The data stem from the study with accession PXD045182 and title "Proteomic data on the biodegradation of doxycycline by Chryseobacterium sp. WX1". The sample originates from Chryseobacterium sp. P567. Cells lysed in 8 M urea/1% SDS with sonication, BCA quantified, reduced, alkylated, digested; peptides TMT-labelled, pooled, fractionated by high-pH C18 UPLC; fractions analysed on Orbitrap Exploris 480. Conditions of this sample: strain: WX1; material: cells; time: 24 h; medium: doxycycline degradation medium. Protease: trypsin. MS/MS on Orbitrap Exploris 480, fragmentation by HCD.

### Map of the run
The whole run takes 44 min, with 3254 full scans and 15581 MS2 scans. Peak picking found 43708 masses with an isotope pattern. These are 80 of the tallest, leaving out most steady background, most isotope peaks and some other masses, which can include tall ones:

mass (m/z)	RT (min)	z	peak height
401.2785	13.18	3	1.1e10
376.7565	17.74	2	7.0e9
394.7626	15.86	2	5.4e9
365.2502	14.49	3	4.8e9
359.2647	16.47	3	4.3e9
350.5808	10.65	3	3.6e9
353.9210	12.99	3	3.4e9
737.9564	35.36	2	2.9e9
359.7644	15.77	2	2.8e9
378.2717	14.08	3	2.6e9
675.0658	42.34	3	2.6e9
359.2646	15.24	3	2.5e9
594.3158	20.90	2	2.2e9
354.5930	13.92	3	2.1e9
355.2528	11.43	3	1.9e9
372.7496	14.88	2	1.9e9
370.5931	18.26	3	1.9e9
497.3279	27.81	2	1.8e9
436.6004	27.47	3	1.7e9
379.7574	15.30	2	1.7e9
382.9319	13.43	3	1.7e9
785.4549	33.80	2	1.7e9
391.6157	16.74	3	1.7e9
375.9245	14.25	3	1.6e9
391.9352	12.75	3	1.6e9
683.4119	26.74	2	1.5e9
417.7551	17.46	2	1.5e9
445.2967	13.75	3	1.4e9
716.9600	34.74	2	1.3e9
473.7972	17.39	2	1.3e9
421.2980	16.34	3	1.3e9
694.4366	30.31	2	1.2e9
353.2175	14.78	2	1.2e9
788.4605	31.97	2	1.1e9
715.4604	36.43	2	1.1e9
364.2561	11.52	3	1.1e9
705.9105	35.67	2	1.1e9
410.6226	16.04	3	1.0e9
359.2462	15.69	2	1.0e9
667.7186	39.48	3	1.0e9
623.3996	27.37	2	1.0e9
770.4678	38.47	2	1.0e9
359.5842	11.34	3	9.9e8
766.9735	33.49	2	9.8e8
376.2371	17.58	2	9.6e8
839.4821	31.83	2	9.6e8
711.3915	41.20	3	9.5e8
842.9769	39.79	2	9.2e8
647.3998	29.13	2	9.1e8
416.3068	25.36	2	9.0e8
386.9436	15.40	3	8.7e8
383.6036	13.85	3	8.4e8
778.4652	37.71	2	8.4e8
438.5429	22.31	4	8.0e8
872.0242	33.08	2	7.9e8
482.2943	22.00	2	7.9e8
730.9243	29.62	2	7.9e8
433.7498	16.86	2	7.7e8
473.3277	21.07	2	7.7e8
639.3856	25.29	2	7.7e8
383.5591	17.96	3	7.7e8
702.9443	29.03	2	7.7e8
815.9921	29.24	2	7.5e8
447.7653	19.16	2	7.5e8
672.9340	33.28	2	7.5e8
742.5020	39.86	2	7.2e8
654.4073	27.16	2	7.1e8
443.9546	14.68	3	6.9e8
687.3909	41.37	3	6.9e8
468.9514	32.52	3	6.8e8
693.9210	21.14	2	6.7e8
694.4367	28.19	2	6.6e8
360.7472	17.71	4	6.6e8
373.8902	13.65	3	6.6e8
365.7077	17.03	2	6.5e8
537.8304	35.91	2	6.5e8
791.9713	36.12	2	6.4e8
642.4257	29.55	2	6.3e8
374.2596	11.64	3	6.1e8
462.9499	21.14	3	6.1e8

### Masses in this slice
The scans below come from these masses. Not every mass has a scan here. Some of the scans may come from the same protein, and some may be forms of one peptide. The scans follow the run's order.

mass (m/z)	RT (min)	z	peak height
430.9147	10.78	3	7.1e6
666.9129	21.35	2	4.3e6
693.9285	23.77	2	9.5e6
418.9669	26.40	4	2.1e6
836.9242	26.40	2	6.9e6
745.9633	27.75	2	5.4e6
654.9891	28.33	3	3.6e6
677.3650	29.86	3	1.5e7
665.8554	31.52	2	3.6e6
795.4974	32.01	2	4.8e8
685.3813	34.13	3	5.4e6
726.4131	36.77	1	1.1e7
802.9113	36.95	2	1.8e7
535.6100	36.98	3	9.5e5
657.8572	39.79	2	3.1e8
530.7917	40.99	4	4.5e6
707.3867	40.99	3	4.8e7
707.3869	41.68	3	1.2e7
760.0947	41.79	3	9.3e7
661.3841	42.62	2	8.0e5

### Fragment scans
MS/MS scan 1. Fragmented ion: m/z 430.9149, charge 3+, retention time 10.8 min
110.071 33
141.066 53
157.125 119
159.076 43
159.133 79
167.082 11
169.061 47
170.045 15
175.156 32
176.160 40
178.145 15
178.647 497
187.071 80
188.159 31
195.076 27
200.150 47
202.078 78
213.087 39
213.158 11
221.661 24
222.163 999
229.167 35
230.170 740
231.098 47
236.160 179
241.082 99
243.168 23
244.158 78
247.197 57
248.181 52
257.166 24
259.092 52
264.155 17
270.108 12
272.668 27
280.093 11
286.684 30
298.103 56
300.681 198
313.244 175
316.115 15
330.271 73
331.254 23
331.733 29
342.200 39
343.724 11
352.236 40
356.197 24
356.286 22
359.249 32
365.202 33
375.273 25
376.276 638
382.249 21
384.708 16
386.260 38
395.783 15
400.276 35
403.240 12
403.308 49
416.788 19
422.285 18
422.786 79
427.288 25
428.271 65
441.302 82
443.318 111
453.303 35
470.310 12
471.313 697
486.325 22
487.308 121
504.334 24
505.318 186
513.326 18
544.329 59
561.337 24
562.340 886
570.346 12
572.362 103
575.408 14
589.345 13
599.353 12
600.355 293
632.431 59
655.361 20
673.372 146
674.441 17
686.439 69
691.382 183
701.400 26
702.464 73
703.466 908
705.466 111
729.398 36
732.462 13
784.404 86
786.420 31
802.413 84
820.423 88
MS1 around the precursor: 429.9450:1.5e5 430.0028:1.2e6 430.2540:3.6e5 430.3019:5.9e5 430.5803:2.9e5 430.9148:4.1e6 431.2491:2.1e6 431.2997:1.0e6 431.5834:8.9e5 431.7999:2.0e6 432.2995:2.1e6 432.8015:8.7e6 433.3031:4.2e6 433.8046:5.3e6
Identified fragments: y1 +K[TMT6plex] = 376.276, y2 +E = 505.318, y3 +G = 562.340, y4 +E = 691.382, y5 +E = 820.423, b2 +[TMT6plex]-QL = 471.313, b3 +E = 600.355, b4 +E = 729.398, b5 +G = 786.420, y1-NH3 = 359.249, y2-H2O = 487.308, y2-H2O++ = 244.158, y3-H2O = 544.329, y3-H2O++ = 272.668, y4-H2O = 673.372, y5-H2O = 802.413, b2-H2O = 453.303, a2 = 443.318, a3 = 572.362, a4 = 701.400, int(EEG-H2O) = 298.103, int(EEG) = 316.115, tag ion = 230.170
Plausible peptides: {"[TMT6plex]-QLEEGEK[TMT6plex]": "more likely than not, 70%", "[TMT6plex]-QLEEEGK[TMT6plex]": "less likely, 5%"}

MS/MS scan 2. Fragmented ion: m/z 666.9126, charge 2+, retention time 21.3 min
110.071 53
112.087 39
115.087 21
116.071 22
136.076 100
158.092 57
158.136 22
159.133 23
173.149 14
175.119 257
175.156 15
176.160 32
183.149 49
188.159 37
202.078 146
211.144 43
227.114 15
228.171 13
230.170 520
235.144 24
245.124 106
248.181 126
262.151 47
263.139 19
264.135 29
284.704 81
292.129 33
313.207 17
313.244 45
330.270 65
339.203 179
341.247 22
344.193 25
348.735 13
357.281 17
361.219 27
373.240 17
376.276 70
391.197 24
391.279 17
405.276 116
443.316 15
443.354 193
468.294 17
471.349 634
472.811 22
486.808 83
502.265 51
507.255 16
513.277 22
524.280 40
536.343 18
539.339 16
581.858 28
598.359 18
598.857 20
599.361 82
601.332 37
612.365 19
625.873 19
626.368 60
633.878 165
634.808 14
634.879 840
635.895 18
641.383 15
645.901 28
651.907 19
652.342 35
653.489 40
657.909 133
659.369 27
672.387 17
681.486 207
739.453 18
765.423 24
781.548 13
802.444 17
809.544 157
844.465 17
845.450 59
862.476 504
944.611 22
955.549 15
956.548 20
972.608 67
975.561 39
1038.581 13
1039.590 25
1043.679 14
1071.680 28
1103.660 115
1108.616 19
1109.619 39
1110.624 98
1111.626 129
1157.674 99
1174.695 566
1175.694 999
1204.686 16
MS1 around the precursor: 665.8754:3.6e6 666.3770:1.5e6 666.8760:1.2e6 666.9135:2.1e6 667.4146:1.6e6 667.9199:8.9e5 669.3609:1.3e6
Identified fragments: y1 +R = 175.119, y2 +S = 262.151, y3 +V = 361.219, y4 +Y = 524.280, y5 +Q = 652.342, y6 +I = 765.423, y7 +P = 862.476, y8 +I = 975.561, b2 +K[TMT6plex]I = 471.349, b4 +PI = 681.486, b4++ = 341.247, b5 +Q = 809.544, b5++ = 405.276, b6 +Y = 972.608, b6++ = 486.808, b7 +V = 1071.680, b7++ = 536.343, y1-NH3 = 158.092, y2-NH3 = 245.124, y3-NH3 = 344.193, y4-NH3 = 507.255, y7-H2O = 844.465, y7-NH3 = 845.450, a1 = 330.270, a2 = 443.354, a4 = 653.489, a5 = 781.548, a6 = 944.611, a7 = 1043.679, precursor-H2O++ = 657.909, int(PIQ) = 339.203, int(QYV) = 391.197, int(PIQY) = 502.265, int(PIQYV) = 601.332, Imm-R-NH3 = 112.087, Imm-Y = 136.076, tag ion = 230.170
Plausible peptides: {"K[TMT6plex]IPIQYVSR": "highly likely, 85%", "[TMT6plex]-KIPIQYVSR": "less likely, 10%"}

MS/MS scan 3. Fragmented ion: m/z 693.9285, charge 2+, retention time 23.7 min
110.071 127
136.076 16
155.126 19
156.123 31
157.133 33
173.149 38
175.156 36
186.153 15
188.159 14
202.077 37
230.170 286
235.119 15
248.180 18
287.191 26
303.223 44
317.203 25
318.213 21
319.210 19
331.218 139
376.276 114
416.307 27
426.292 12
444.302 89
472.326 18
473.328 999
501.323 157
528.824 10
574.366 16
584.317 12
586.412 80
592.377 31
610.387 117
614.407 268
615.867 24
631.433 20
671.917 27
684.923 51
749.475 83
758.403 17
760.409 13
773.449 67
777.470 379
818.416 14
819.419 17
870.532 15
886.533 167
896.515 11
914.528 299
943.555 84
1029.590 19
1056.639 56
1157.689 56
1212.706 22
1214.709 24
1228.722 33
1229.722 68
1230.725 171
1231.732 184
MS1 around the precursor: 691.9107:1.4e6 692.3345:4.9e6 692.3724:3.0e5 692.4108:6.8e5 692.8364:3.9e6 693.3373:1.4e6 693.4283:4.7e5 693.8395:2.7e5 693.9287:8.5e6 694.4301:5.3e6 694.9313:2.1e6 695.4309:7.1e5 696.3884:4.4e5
Identified fragments: y1 +K[TMT6plex] = 376.276, y2 +P = 473.328, y3 +H = 610.387, y4 +Y = 773.449, y5 +L = 886.533, y6 +G = 943.555, y7 +L = 1056.639, y7++ = 528.824, b1 +[TMT6plex]-T = 331.218, b2 +L = 444.302, b3 +G = 501.323, b4 +L = 614.407, b5 +Y = 777.470, b6 +H = 914.528, y3-H2O = 592.377, b2-H2O = 426.292, b6-H2O = 896.515, a1 = 303.223, a2 = 416.307, a4 = 586.412, a5 = 749.475, precursor-H2O++ = 684.923, int(HP) = 235.119, Imm-H = 110.071, Imm-Y = 136.076, tag ion = 230.170
Plausible peptides: {"[TMT6plex]-TLGLYHPK[TMT6plex]": "almost certain, 99%"}

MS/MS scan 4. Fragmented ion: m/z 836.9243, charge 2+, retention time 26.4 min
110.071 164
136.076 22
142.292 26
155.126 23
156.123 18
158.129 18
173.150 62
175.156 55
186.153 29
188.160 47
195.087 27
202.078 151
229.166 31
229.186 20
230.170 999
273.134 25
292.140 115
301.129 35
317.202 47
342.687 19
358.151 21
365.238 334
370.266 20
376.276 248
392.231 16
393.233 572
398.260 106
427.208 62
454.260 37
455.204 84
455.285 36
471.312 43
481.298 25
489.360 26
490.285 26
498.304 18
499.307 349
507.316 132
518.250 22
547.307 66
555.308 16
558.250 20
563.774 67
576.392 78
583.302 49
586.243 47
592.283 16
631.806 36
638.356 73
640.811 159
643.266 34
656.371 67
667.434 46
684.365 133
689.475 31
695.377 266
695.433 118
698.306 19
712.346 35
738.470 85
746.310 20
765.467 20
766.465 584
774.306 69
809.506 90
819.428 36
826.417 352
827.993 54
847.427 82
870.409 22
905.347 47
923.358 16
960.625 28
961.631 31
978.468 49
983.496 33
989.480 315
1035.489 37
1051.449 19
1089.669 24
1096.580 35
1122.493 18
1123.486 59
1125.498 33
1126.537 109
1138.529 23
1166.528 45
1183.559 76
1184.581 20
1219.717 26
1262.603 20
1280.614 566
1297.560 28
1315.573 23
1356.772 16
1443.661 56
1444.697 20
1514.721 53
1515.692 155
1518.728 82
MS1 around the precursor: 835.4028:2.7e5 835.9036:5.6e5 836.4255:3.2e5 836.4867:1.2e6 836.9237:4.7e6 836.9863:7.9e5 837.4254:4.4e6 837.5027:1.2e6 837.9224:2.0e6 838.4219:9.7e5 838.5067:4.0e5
Identified fragments: y1 +K[TMT6plex] = 376.276, y2 +M = 507.316, y3 +M = 638.356, y4 +G = 695.377, y5 +M = 826.417, y6 +Y = 989.480, y7 +H = 1126.537, y7++ = 563.774, y8 +G = 1183.559, y8++ = 592.283, y9 +P = 1280.614, y9++ = 640.811, b1 +[TMT6plex]-Y = 393.233, b2 +P = 490.285, b3 +G = 547.307, b4 +H = 684.365, b5 +Y = 847.427, b6 +M = 978.468, b7 +G = 1035.489, b7++ = 518.250, b8 +M = 1166.528, b9 +M = 1297.560, a1 = 365.238, a4 = 656.371, a5 = 819.428, a8 = 1138.529, int(GH) = 195.087, int(HY-CO) = 273.134, int(PGH) = 292.140, int(HY) = 301.129, int(GHY) = 358.151, int(PGHY) = 455.204, int(PGHYM) = 586.243, int(PGHYMG) = 643.266, Imm-H = 110.071, Imm-Y = 136.076, tag ion = 230.170
Plausible peptides: {"[TMT6plex]-YPGHYMGMMK[TMT6plex]": "almost certain, 99%"}

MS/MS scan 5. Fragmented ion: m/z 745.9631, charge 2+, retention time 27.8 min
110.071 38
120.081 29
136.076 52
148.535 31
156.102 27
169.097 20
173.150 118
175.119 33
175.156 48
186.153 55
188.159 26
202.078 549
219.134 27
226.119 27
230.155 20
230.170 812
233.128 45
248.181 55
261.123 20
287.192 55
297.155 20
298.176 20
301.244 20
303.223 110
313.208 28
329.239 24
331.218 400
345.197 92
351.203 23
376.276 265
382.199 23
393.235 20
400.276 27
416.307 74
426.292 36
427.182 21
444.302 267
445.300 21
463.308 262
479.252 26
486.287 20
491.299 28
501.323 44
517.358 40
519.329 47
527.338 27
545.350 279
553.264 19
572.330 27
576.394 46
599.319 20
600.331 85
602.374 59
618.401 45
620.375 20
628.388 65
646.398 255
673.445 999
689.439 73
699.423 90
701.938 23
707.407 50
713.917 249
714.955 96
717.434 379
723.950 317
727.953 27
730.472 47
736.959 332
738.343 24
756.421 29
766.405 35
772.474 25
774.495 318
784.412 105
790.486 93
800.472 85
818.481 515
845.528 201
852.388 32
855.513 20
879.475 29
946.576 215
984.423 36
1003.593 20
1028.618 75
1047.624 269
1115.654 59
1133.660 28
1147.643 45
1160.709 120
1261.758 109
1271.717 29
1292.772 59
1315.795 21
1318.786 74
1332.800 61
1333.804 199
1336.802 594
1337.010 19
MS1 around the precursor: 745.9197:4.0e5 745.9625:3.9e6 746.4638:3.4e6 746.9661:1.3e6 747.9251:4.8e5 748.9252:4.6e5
Identified fragments: y1 +K[TMT6plex] = 376.276, y2 +S = 463.308, y3 +L = 576.394, y4 +P = 673.445, y5 +T = 774.495, y6 +A = 845.528, y7 +T = 946.576, y8 +T = 1047.624, y9 +L = 1160.709, b1 +[TMT6plex]-T = 331.218, b2 +L = 444.302, b3 +T = 545.350, b4 +T = 646.398, b5 +A = 717.434, b6 +T = 818.481, b8 +PL = 1028.618, b9 +S = 1115.654, y2-H2O = 445.300, b2-H2O = 426.292, b3-H2O = 527.338, b4-H2O = 628.388, b5-H2O = 699.423, b6-H2O = 800.472, a1 = 303.223, a2 = 416.307, a3 = 517.358, a4 = 618.401, a5 = 689.439, a6 = 790.486, precursor-H2O++ = 736.959, int(PLS) = 298.176, tag ion = 230.170
Plausible peptides: {"[TMT6plex]-TLTTATPLSK[TMT6plex]": "almost certain, 99%"}

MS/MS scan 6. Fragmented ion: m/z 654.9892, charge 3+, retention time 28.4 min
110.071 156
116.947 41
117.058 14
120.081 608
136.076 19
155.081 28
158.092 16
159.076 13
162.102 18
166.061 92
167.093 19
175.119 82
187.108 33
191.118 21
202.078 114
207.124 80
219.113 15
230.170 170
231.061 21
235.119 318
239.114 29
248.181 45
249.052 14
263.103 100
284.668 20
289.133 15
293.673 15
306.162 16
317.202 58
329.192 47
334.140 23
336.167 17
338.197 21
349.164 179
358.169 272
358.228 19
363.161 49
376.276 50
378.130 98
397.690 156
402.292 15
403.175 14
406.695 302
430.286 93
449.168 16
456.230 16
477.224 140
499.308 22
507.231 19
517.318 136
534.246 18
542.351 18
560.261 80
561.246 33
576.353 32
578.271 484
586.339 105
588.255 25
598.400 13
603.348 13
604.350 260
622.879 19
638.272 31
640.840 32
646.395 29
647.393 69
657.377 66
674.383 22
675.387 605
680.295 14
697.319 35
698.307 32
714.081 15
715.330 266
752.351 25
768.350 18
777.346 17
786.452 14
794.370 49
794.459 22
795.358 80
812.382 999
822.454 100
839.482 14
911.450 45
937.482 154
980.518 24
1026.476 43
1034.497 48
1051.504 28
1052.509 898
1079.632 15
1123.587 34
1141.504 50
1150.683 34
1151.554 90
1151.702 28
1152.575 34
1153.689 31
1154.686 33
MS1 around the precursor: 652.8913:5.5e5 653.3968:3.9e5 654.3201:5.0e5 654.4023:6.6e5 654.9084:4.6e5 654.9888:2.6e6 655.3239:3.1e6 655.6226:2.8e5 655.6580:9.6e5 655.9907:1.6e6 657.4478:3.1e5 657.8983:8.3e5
Identified fragments: y1 +R = 175.119, y2 +M = 306.162, y4 +GN = 477.224, y4++ = 239.114, y5 +T = 578.271, y6 +H = 715.330, y6++ = 358.169, y7 +P = 812.382, y7++ = 406.695, y8 +V = 911.450, y8++ = 456.230, y9 +D = 1026.476, y10 +D = 1141.504, b1 +[TMT6plex]-S = 317.202, b2 +L = 430.286, b3 +S = 517.318, b4 +S = 604.350, b5 +A = 675.387, b6 +F = 822.454, b7 +D = 937.482, b8 +D = 1052.509, y1-NH3 = 158.092, y2-NH3 = 289.133, y3-NH3 = 403.175, y5-H2O = 560.261, y5-NH3 = 561.246, y6-H2O = 697.319, y6-NH3 = 698.307, y6-H2O++ = 349.164, y7-H2O = 794.370, y7-NH3 = 795.358, y7-H2O++ = 397.690, b3-H2O = 499.308, b4-H2O = 586.339, b5-H2O = 657.377, b8-H2O = 1034.497, a2 = 402.292, a4 = 576.353, a5 = 647.393, a6 = 794.459, int(SA) = 159.076, int(AF-CO) = 191.118, int(PH-CO) = 207.124, int(AF) = 219.113, int(DD) = 231.061, int(PH) = 235.119, int(FD) = 263.103, int(AFD) = 334.140, int(PHT) = 336.167, int(FDD) = 378.130, int(AFDD) = 449.168, int(PHTGN) = 507.231, int(PHTGNM) = 638.272, Imm-H = 110.071, Imm-F = 120.081, tag ion = 230.170
Plausible peptides: {"[TMT6plex]-SLSSAFDDVPHTGNMR": "almost certain, 99%"}

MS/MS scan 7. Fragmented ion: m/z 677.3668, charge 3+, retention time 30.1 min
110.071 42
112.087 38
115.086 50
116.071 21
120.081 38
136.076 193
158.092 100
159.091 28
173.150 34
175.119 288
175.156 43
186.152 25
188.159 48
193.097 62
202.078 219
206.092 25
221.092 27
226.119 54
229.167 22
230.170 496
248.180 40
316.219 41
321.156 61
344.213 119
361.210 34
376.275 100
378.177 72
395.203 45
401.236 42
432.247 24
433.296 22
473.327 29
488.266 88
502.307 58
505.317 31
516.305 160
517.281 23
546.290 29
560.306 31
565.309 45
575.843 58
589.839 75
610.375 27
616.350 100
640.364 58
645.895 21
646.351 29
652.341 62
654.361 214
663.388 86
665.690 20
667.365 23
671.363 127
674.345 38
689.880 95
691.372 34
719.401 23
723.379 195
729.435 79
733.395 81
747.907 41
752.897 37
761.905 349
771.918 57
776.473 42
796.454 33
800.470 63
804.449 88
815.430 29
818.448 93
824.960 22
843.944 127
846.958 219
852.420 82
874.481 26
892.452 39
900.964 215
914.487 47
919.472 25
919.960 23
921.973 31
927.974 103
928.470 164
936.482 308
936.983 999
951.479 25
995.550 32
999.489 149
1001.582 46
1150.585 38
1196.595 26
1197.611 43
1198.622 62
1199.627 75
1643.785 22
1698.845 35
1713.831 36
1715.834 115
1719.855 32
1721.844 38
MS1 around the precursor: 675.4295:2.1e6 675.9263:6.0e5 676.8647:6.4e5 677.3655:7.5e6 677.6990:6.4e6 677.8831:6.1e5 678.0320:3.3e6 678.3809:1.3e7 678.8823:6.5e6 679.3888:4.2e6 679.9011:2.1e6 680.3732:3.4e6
Identified fragments: y1 +R = 175.119, y3 +GY = 395.203, y5 +GI = 565.309, y6 +S = 652.341, y7 +A = 723.379, y8 +E = 852.420, y9 +F = 999.489, y11++ +WK[TMT6plex] = 771.918, y12++ +S = 815.430, y13++ +G = 843.944, b1 +[TMT6plex]-N = 344.213, b2 +G = 401.236, b3 +S = 488.266, b4 +W = 674.345, b5++ +K[TMT6plex] = 516.305, b6++ +F = 589.839, b7++ +E = 654.361, b8++ +A = 689.880, b9++ +S = 733.395, b10++ +G = 761.905, b11++ +I = 818.448, b12++ +G = 846.958, y1-NH3 = 158.092, y2-NH3 = 321.156, y3-NH3 = 378.177, b10-H2O++ = 752.897, a1 = 316.219, a4 = 646.351, precursor-H2O+++ = 671.363, int(GY-CO) = 193.097, int(GY) = 221.092, Imm-R-NH3 = 112.087, Imm-F = 120.081, Imm-Y = 136.076, Imm-W = 159.091, tag ion = 230.170
Plausible peptides: {"[TMT6plex]-NGSWK[TMT6plex]FEASGIGYR": "almost certain, 99%"}

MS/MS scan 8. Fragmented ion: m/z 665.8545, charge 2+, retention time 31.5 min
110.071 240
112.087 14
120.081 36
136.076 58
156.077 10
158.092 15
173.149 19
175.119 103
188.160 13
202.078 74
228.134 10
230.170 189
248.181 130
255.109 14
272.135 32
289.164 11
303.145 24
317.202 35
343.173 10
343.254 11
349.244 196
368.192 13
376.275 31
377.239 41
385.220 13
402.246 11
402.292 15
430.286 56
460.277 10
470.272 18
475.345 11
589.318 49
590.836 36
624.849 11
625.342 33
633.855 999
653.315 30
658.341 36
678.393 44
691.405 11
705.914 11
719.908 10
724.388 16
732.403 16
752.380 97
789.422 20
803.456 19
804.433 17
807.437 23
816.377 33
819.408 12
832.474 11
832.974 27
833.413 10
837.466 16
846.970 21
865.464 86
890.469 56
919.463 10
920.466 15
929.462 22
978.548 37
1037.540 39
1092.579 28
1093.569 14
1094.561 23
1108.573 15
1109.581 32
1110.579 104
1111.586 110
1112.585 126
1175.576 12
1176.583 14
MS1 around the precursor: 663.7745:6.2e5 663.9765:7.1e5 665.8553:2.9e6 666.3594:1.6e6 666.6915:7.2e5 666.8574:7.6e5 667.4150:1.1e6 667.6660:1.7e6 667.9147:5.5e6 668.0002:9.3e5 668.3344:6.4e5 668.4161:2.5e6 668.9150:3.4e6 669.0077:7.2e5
Identified fragments: y1 +R = 175.119, y2 +N = 289.164, y3 +L = 402.246, y5 +YI = 678.393, y6 +E = 807.437, b1 +[TMT6plex]-F = 377.239, b3 +M[Oxidation]E = 653.315, b4 +Y = 816.377, b5 +I = 929.462, y1-NH3 = 158.092, y2-NH3 = 272.135, y3-NH3 = 385.220, y6-H2O = 789.422, y7-CH4SO = 890.469, b2-CH4SO = 460.277, b3-CH4SO = 589.318, b4-CH4SO = 752.380, b5-CH4SO = 865.464, b6-CH4SO = 978.548, a1 = 349.244, precursor-CH4SO++ = 633.855, Imm-R-NH3 = 112.087, Imm-F = 120.081, Imm-Y = 136.076, tag ion = 230.170
Plausible peptides: {"[TMT6plex]-FM[Oxidation]EYILNR": "almost certain, 99%"}

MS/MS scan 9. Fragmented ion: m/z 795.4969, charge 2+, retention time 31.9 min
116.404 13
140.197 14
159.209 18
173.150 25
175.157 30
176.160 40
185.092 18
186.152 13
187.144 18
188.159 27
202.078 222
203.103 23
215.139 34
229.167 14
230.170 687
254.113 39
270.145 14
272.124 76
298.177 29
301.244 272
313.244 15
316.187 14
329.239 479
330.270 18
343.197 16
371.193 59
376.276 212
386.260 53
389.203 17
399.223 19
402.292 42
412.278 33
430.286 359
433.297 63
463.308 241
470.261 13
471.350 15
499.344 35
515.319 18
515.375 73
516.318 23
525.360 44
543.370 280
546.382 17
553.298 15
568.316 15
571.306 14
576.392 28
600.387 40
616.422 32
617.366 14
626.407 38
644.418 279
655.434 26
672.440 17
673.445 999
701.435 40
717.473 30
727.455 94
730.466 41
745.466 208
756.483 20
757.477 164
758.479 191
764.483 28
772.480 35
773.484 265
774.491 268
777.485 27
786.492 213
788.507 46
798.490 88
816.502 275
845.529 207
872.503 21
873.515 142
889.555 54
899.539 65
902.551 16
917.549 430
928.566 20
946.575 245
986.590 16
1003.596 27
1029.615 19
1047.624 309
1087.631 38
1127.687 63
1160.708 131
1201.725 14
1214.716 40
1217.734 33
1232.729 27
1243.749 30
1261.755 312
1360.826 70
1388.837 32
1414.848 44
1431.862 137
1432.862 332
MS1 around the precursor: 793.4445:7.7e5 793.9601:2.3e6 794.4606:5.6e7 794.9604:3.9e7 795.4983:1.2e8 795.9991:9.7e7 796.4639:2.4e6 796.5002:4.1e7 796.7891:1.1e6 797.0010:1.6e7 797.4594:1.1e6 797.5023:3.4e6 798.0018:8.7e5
Compared with scan 5, the neutral mass is about 99.07 Da heavier. Recurring here: that scan's y2, y3, y4, y5, y6, y7, y8 and y9. Shifted by that mass: scan 5's b1 to 430.286 (b2 here), b2 to 543.370 (b3 here), b3 to 644.418 (b4 here), b4 to 745.466 (b5 here), b5 to 816.502 (b6 here).
Identified fragments: y1 +K[TMT6plex] = 376.276, y2 +S = 463.308, y3 +L = 576.392, y4 +P = 673.445, y5 +T = 774.491, y6 +A = 845.529, y7 +T = 946.575, y8 +T = 1047.624, y9 +L = 1160.708, y10 +T = 1261.755, b1 +[TMT6plex]-V = 329.239, b2 +T = 430.286, b3 +L = 543.370, b4 +T = 644.418, b5 +T = 745.466, b6 +A = 816.502, b7 +T = 917.549, b9 +PL = 1127.687, b10 +S = 1214.716, y4-H2O = 655.434, y5-H2O = 756.483, y7-H2O = 928.566, y8-H2O = 1029.615, y10-H2O = 1243.749, b2-H2O = 412.278, b3-H2O = 525.360, b4-H2O = 626.407, b5-H2O = 727.455, b6-H2O = 798.490, b7-H2O = 899.539, a1 = 301.244, a2 = 402.292, a3 = 515.375, a4 = 616.422, a5 = 717.473, a6 = 788.507, a7 = 889.555, precursor-H2O++ = 786.492, int(TT-H2O) = 185.092, int(TL-CO) = 187.144, int(TT) = 203.103, int(TL) = 215.139, int(ATP) = 270.145, int(PLS) = 298.177, int(TLT) = 316.187, int(TATP) = 371.193, int(TPLS) = 399.223, tag ion = 230.170
Plausible peptides: {"[TMT6plex]-VTLTTATPLSK[TMT6plex]": "almost certain, 99%"}

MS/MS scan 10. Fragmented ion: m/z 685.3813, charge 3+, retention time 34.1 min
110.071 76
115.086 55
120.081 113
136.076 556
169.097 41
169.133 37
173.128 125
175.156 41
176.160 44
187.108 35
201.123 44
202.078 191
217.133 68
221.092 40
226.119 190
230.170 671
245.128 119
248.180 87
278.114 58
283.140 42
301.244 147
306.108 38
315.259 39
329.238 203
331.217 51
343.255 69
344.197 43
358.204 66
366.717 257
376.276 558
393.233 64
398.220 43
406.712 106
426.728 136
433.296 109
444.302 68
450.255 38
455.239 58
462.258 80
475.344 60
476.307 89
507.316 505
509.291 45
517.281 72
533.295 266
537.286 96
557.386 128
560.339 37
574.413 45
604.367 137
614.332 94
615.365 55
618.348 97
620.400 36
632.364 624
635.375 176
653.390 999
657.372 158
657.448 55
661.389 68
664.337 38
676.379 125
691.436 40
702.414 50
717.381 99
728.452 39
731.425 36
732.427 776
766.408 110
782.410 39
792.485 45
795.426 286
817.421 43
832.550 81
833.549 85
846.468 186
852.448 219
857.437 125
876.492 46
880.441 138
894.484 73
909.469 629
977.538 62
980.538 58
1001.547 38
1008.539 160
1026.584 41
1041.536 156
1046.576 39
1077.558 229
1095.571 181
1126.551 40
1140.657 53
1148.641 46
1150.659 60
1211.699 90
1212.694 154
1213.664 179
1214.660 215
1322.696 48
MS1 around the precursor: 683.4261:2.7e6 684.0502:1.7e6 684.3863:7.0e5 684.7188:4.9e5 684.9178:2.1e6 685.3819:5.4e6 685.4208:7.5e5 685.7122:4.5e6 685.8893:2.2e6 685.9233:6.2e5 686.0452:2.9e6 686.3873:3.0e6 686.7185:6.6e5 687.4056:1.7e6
Identified fragments: y1 +K[TMT6plex] = 376.276, y2 +M = 507.316, y3 +Q = 635.375, y4 +P = 732.427, y4++ = 366.717, y5 +N = 846.468, y7 +SI = 1046.576, b1 +[TMT6plex]-T = 331.217, b2 +M = 462.258, b3 +A = 533.295, b4 +V = 632.364, b5 +Y = 795.426, b6 +G = 852.448, b7 +G = 909.469, b8 +V = 1008.539, b9 +S = 1095.571, b11 +IN = 1322.696, y3-NH3 = 618.348, y4-NH3++ = 358.204, b9-H2O = 1077.558, a4 = 604.367, a8 = 980.538, int(VS-H2O) = 169.097, int(SI-CO) = 173.128, int(VS) = 187.108, int(SI) = 201.123, int(YG) = 221.092, int(PQ) = 226.119, int(YGG) = 278.114, Imm-Y = 136.076, tag ion = 230.170
Plausible peptides: {"[TMT6plex]-TMAVYGGVSINPQMK[TMT6plex]": "highly likely, 90%"}

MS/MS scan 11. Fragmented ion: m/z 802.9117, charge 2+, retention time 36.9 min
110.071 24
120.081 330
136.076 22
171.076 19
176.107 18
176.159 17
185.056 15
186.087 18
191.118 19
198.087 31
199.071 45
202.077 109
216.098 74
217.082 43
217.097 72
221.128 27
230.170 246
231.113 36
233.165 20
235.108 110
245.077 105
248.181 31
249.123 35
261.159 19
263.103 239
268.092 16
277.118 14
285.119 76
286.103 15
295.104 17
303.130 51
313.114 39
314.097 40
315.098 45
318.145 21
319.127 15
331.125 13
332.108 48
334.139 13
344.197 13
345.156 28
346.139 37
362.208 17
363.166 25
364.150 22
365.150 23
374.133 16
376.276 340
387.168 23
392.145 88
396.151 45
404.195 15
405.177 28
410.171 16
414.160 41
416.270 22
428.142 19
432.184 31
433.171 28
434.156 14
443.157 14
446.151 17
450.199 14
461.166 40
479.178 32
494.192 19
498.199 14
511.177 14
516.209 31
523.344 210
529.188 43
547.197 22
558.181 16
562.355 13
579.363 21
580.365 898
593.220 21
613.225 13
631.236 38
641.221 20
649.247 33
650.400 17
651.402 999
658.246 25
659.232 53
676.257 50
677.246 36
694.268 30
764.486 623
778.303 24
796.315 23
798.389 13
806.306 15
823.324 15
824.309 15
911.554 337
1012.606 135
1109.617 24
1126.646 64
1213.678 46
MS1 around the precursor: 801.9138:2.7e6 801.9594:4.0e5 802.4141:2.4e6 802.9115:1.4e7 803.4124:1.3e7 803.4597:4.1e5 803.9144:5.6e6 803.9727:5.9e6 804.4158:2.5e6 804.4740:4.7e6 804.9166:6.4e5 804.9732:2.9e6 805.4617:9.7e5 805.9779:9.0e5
Identified fragments: y1 +K[TMT6plex] = 376.276, y2 +F = 523.344, y3 +G = 580.365, y4 +A = 651.402, y5 +L = 764.486, y6 +F = 911.554, y7 +T = 1012.606, y8 +N = 1126.646, y9 +S = 1213.678, b2 +FD = 263.103, b3 +E = 392.145, b4 +S = 479.178, b5 +N = 593.220, b6 +T = 694.268, y3-H2O = 562.355, y8-NH3 = 1109.617, b3-H2O = 374.133, b4-H2O = 461.166, b6-H2O = 676.257, b6-NH3 = 677.246, b7-H2O = 823.324, b7-NH3 = 824.309, a2 = 235.108, a3 = 364.150, int(NT-H2O) = 198.087, int(ES-H2O) = 199.071, int(NT) = 216.098, int(ES) = 217.082, int(TF-CO) = 221.128, int(TF-H2O) = 231.113, int(FL-CO) = 233.165, int(DE) = 245.077, int(TF) = 249.123, int(FL) = 261.159, int(SNT-H2O) = 285.119, int(SNT) = 303.130, int(ESN-H2O) = 313.114, int(DES-H2O) = 314.097, int(ESN) = 331.125, int(DES) = 332.108, int(TFL-H2O) = 344.197, int(NTF-H2O) = 345.156, int(TFL) = 362.208, int(NTF) = 363.166, int(DESN) = 446.151, int(SNTF) = 450.199, Imm-F = 120.081, tag ion = 230.170
Plausible peptides: {"FDESNTFLAGFK[TMT6plex]": "almost certain, 99%"}

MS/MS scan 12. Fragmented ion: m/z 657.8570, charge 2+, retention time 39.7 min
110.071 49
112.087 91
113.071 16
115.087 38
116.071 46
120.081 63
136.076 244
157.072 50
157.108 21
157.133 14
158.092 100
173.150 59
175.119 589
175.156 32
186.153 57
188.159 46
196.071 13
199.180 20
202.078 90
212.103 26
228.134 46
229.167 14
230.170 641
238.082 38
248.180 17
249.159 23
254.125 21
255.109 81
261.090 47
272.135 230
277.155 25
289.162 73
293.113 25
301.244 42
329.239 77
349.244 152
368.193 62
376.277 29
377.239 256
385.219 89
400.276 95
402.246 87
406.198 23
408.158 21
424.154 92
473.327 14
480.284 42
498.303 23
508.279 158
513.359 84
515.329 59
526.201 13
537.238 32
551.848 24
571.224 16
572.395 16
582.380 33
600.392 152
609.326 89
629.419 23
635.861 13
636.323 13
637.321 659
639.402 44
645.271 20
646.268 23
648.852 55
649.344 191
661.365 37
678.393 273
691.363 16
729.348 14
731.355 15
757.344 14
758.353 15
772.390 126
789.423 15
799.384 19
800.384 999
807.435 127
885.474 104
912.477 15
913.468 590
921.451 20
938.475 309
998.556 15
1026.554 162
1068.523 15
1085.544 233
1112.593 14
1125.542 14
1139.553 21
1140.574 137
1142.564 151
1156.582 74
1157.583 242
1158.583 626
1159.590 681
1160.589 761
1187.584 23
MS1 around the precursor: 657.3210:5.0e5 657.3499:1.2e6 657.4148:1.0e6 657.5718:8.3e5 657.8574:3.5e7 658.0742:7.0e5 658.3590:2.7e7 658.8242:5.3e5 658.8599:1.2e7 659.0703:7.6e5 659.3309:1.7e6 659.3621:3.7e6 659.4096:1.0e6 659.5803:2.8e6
Compared with scan 8, the neutral mass is about 16.00 Da lighter. Shared peaks include that scan's b1, y1, y2, y3, y5 and y6. Moved by the same mass: scan 8's b3 to 637.321, b4 to 800.384, b5 to 913.468.
Identified fragments: y1 +R = 175.119, y2 +N = 289.162, y3 +L = 402.246, y4 +I = 515.329, y5 +Y = 678.393, y6 +E = 807.435, y7 +M = 938.475, b1 +[TMT6plex]-F = 377.239, b2 +M = 508.279, b3 +E = 637.321, b4 +Y = 800.384, b5 +I = 913.468, b6 +L = 1026.554, y1-H2O = 157.108, y1-NH3 = 158.092, y2-NH3 = 272.135, y3-NH3 = 385.219, y4-NH3 = 498.303, y5-NH3 = 661.365, y6-H2O = 789.423, y7-NH3 = 921.451, a1 = 349.244, a2 = 480.284, a3 = 609.326, a4 = 772.390, a5 = 885.474, a6 = 998.556, precursor-H2O++ = 648.852, precursor-NH3++ = 649.344, int(LN) = 228.134, int(YI-CO) = 249.159, int(ME) = 261.090, int(YI) = 277.155, int(EY) = 293.113, int(EYI) = 406.198, int(MEY) = 424.154, int(MEYI) = 537.238, Imm-R-NH3 = 112.087, Imm-F = 120.081, Imm-Y = 136.076, tag ion = 230.170
Plausible peptides: {"[TMT6plex]-FMEYILNR": "almost certain, 99%"}

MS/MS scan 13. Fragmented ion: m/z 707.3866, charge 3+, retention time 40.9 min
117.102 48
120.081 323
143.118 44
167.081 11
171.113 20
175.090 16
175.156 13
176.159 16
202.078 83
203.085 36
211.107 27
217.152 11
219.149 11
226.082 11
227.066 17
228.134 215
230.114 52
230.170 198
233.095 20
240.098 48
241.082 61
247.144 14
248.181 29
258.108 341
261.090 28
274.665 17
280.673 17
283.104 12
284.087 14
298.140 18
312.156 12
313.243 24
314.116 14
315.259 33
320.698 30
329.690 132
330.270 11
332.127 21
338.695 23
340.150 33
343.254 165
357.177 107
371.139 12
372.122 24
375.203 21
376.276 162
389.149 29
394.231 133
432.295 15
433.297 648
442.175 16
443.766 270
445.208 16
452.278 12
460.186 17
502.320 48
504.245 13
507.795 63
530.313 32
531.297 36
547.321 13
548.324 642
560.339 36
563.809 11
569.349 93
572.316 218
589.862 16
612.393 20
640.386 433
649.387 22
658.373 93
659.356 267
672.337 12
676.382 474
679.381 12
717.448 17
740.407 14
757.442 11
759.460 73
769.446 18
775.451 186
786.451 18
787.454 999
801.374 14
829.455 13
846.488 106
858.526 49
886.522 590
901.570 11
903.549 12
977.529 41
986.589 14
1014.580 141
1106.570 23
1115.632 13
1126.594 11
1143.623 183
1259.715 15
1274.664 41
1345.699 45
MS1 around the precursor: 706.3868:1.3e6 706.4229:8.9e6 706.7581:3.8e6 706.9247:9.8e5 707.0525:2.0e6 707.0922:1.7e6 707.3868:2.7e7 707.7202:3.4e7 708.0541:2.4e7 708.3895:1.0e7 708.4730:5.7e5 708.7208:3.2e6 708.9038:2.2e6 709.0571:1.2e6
Identified fragments: y1 +K[TMT6plex] = 376.276, y2 +G = 433.297, y2++ = 217.152, y3 +N[Deamidated] = 548.324, y3++ = 274.665, y4 +Q = 676.382, y4++ = 338.695, y5 +V = 775.451, y6 +A = 846.488, y7 +M = 977.529, y8 +E = 1106.570, b1 +[TMT6plex]-L = 343.254, b3 +PE = 569.349, b4 +A = 640.386, b5 +F = 787.454, b6 +V = 886.522, b7 +Q = 1014.580, b8 +E = 1143.623, b9 +M = 1274.664, b10 +A = 1345.699, y3-H2O = 530.313, y3-NH3 = 531.297, y4-H2O = 658.373, y4-NH3 = 659.356, y6-NH3 = 829.455, b5-H2O = 769.446, b8-NH3 = 1126.594, a1 = 315.259, a4 = 612.393, a5 = 759.460, a6 = 858.526, a7 = 986.589, a8 = 1115.632, int(AV-CO) = 143.118, int(AV) = 171.113, int(MA-CO) = 175.090, int(MA) = 203.085, int(FV-CO) = 219.149, int(VQ) = 228.134, int(QE-CO) = 230.114, int(EM-CO) = 233.095, int(QE-H2O) = 240.098, int(FV) = 247.144, int(QE) = 258.108, int(EM) = 261.090, int(PEA) = 298.140, int(EMA-H2O) = 314.116, int(EMA) = 332.127, int(VQE) = 357.177, int(QEM-H2O) = 371.139, int(FVQ) = 375.203, int(QEM) = 389.149, int(PEAF) = 445.208, int(QEMA) = 460.186, int(FVQE) = 504.245, int(PEAFVQ) = 672.337, Imm-F = 120.081, tag ion = 230.170
Plausible peptides: {"[TMT6plex]-LPEAFVQEMAVQN[Deamidated]GK[TMT6plex]": "almost certain, 99%"}

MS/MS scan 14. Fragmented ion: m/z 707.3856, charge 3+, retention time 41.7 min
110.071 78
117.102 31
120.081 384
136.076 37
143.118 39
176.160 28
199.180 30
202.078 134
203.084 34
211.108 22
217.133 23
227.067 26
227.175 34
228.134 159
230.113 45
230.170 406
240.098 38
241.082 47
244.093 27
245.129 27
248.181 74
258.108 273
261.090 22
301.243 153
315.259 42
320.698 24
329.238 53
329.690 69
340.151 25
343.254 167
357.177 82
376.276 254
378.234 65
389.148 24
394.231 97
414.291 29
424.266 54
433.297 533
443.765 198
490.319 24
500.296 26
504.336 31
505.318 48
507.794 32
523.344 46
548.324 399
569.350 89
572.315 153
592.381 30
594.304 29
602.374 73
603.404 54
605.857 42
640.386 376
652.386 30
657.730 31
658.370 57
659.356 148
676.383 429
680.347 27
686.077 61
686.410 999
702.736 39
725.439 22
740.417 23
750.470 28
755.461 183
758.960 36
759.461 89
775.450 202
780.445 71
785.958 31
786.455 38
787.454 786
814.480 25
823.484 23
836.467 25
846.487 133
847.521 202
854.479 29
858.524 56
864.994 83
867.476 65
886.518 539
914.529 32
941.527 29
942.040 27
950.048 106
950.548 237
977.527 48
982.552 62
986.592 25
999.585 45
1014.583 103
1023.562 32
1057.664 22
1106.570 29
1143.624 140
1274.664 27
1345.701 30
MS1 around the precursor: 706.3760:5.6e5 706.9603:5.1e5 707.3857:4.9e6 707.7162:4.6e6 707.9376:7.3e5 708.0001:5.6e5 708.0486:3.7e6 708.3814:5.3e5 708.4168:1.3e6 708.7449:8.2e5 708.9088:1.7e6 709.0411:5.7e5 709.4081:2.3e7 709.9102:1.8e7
Same precursor as scan 13. Shared peaks include that scan's y1, y2, y3, y4, y5, y6, y7 and y8.
Identified fragments: y1 +K[TMT6plex] = 376.276, y2 +G = 433.297, y3 +N[Deamidated] = 548.324, y4 +Q = 676.383, y5 +V = 775.450, y6 +A = 846.487, y7 +M = 977.527, y8 +E = 1106.570, b1 +[TMT6plex]-L = 343.254, b3 +PE = 569.350, b4 +A = 640.386, b5 +F = 787.454, b6 +V = 886.518, b7 +Q = 1014.583, b8 +E = 1143.624, b9 +M = 1274.664, b10 +A = 1345.701, y4-H2O = 658.370, y4-NH3 = 659.356, a1 = 315.259, a5 = 759.461, a6 = 858.524, a7 = 986.592, int(MA) = 203.084, int(VQ) = 228.134, int(QE-CO) = 230.113, int(QE-H2O) = 240.098, int(QN[Deamidated]) = 244.093, int(QE) = 258.108, int(EM) = 261.090, int(VQE) = 357.177, int(QEM) = 389.148, Imm-F = 120.081, tag ion = 230.170
Plausible peptides: {"[TMT6plex]-LPEAFVQEMAVQN[Deamidated]GK[TMT6plex]": "almost certain, 99%"}

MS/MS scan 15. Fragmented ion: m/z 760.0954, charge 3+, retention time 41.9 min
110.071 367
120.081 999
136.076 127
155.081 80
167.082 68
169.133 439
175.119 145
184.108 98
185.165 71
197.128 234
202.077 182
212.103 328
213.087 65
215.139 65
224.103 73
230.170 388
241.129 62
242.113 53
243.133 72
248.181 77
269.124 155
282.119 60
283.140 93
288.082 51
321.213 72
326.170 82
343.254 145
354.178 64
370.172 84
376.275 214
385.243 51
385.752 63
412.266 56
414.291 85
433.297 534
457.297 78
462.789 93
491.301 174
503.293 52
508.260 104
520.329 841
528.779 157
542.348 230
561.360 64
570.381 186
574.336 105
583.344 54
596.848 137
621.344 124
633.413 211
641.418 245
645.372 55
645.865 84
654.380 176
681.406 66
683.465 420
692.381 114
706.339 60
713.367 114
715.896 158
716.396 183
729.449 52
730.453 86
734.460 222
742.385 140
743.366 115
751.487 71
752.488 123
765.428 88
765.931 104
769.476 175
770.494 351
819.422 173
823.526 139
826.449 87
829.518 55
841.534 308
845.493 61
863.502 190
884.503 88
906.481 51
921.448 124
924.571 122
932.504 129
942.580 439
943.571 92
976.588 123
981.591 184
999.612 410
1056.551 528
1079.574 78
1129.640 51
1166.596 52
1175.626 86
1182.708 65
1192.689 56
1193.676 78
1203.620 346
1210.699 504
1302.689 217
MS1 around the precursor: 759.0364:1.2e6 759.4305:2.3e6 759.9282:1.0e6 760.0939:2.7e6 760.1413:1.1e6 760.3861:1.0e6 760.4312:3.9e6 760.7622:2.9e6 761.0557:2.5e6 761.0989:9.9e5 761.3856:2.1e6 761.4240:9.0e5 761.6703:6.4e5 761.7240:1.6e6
Identified fragments: y1 +K[TMT6plex] = 376.275, y2 +G = 433.297, y3 +S = 520.329, y4 +L = 633.413, y5 +T = 734.460, y6 +E = 863.502, y7 +I = 976.588, b1 +[TMT6plex]-I = 343.254, b2 +A = 414.291, b3 +Q = 542.348, b4 +V = 641.418, b5 +Q = 769.476, b6 +D = 884.503, b8 +DG = 1056.551, b9 +F = 1203.620, b10 +V = 1302.689, y6-H2O = 845.493, a9 = 1175.626, int(DDG) = 288.082, Imm-F = 120.081, tag ion = 230.170
Plausible peptides: {"[TMT6plex]-IAQVQDDGFVIETLSGK[TMT6plex]": "almost certain, 99%"}

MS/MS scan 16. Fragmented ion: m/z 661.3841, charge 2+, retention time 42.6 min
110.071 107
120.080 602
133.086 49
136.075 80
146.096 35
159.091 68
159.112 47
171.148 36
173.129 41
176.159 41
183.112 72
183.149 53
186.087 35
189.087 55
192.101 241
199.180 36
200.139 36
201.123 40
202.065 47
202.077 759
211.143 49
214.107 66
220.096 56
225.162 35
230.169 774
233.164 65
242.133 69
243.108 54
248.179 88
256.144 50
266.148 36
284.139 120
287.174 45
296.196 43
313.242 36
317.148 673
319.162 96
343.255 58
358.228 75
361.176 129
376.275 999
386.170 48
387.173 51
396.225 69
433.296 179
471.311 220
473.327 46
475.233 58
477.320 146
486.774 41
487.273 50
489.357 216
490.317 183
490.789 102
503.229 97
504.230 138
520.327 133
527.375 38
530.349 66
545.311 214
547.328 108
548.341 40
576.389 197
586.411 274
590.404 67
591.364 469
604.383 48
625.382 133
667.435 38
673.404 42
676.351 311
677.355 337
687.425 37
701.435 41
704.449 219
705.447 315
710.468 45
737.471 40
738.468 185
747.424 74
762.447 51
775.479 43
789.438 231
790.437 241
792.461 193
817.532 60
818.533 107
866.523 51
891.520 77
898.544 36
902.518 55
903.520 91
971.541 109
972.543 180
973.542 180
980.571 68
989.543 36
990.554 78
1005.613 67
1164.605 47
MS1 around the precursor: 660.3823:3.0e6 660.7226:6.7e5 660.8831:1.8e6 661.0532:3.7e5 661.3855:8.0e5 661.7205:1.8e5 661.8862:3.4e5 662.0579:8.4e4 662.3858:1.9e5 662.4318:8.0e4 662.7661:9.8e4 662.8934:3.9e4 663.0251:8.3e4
Identified fragments: none made
Plausible peptides: no peptide assigned

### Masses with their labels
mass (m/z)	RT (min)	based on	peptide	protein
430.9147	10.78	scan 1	[TMT6plex]-QLEEGEK[TMT6plex] (uncertain)	-
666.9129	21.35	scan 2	K[TMT6plex]IPIQYVSR (site uncertain)	secY
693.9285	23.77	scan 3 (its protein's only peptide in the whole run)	[TMT6plex]-TLGLYHPK[TMT6plex]	Succinate dehydrogenase cytochrome b subunit (A0AAD0YVY4) (rests on one peptide)
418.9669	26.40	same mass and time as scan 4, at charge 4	[TMT6plex]-YPGHYMGMMK[TMT6plex]	TlpA family protein disulfide reductase (A0A411DSN1)
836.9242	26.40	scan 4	[TMT6plex]-YPGHYMGMMK[TMT6plex]	TlpA family protein disulfide reductase (A0A411DSN1)
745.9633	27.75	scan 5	[TMT6plex]-TLTTATPLSK[TMT6plex]	atpH
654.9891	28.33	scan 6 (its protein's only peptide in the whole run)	[TMT6plex]-SLSSAFDDVPHTGNMR	a variant or close relative of Carboxypeptidase Q (A0A411DT47) (rests on one peptide)
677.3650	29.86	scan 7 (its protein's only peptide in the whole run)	[TMT6plex]-NGSWK[TMT6plex]FEASGIGYR	TerD family protein (A0A1Z3W430) (rests on one peptide)
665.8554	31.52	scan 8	[TMT6plex]-FM[Oxidation]EYILNR	Ferritin (A0A1Z3W1B4)
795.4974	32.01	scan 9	[TMT6plex]-VTLTTATPLSK[TMT6plex]	atpH
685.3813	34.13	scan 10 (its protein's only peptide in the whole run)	[TMT6plex]-TMAVYGGVSINPQMK[TMT6plex]	DEAD/DEAH box helicase (A0A411DMS4) (rests on one peptide)
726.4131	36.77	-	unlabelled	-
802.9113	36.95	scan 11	FDESNTFLAGFK[TMT6plex]	secY
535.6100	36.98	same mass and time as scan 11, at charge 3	FDESNTFLAGFK[TMT6plex]	secY
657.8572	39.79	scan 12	[TMT6plex]-FMEYILNR	Ferritin (A0A1Z3W1B4)
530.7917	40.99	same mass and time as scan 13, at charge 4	[TMT6plex]-LPEAFVQEMAVQN[Deamidated]GK[TMT6plex]	secY
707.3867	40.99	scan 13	[TMT6plex]-LPEAFVQEMAVQN[Deamidated]GK[TMT6plex]	secY
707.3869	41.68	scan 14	[TMT6plex]-LPEAFVQEMAVQN[Deamidated]GK[TMT6plex]	secY
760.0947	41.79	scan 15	[TMT6plex]-IAQVQDDGFVIETLSGK[TMT6plex]	yajC
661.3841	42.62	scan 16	unlabelled	-

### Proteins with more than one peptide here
- Scans 2, 11, 13 and 14: 3 peptides of Protein translocase subunit SecY (secY, A0A1Z3W7D4, Chryseobacterium indologenes). These scans cover residues 211-225, 256-264 and 311-322 of its 459 residues.
- Scans 5 and 9: 2 peptides of ATP synthase subunit delta (atpH, A0A1Z3W0T4, Chryseobacterium indologenes). These scans cover residues 109-119 of its 179 residues.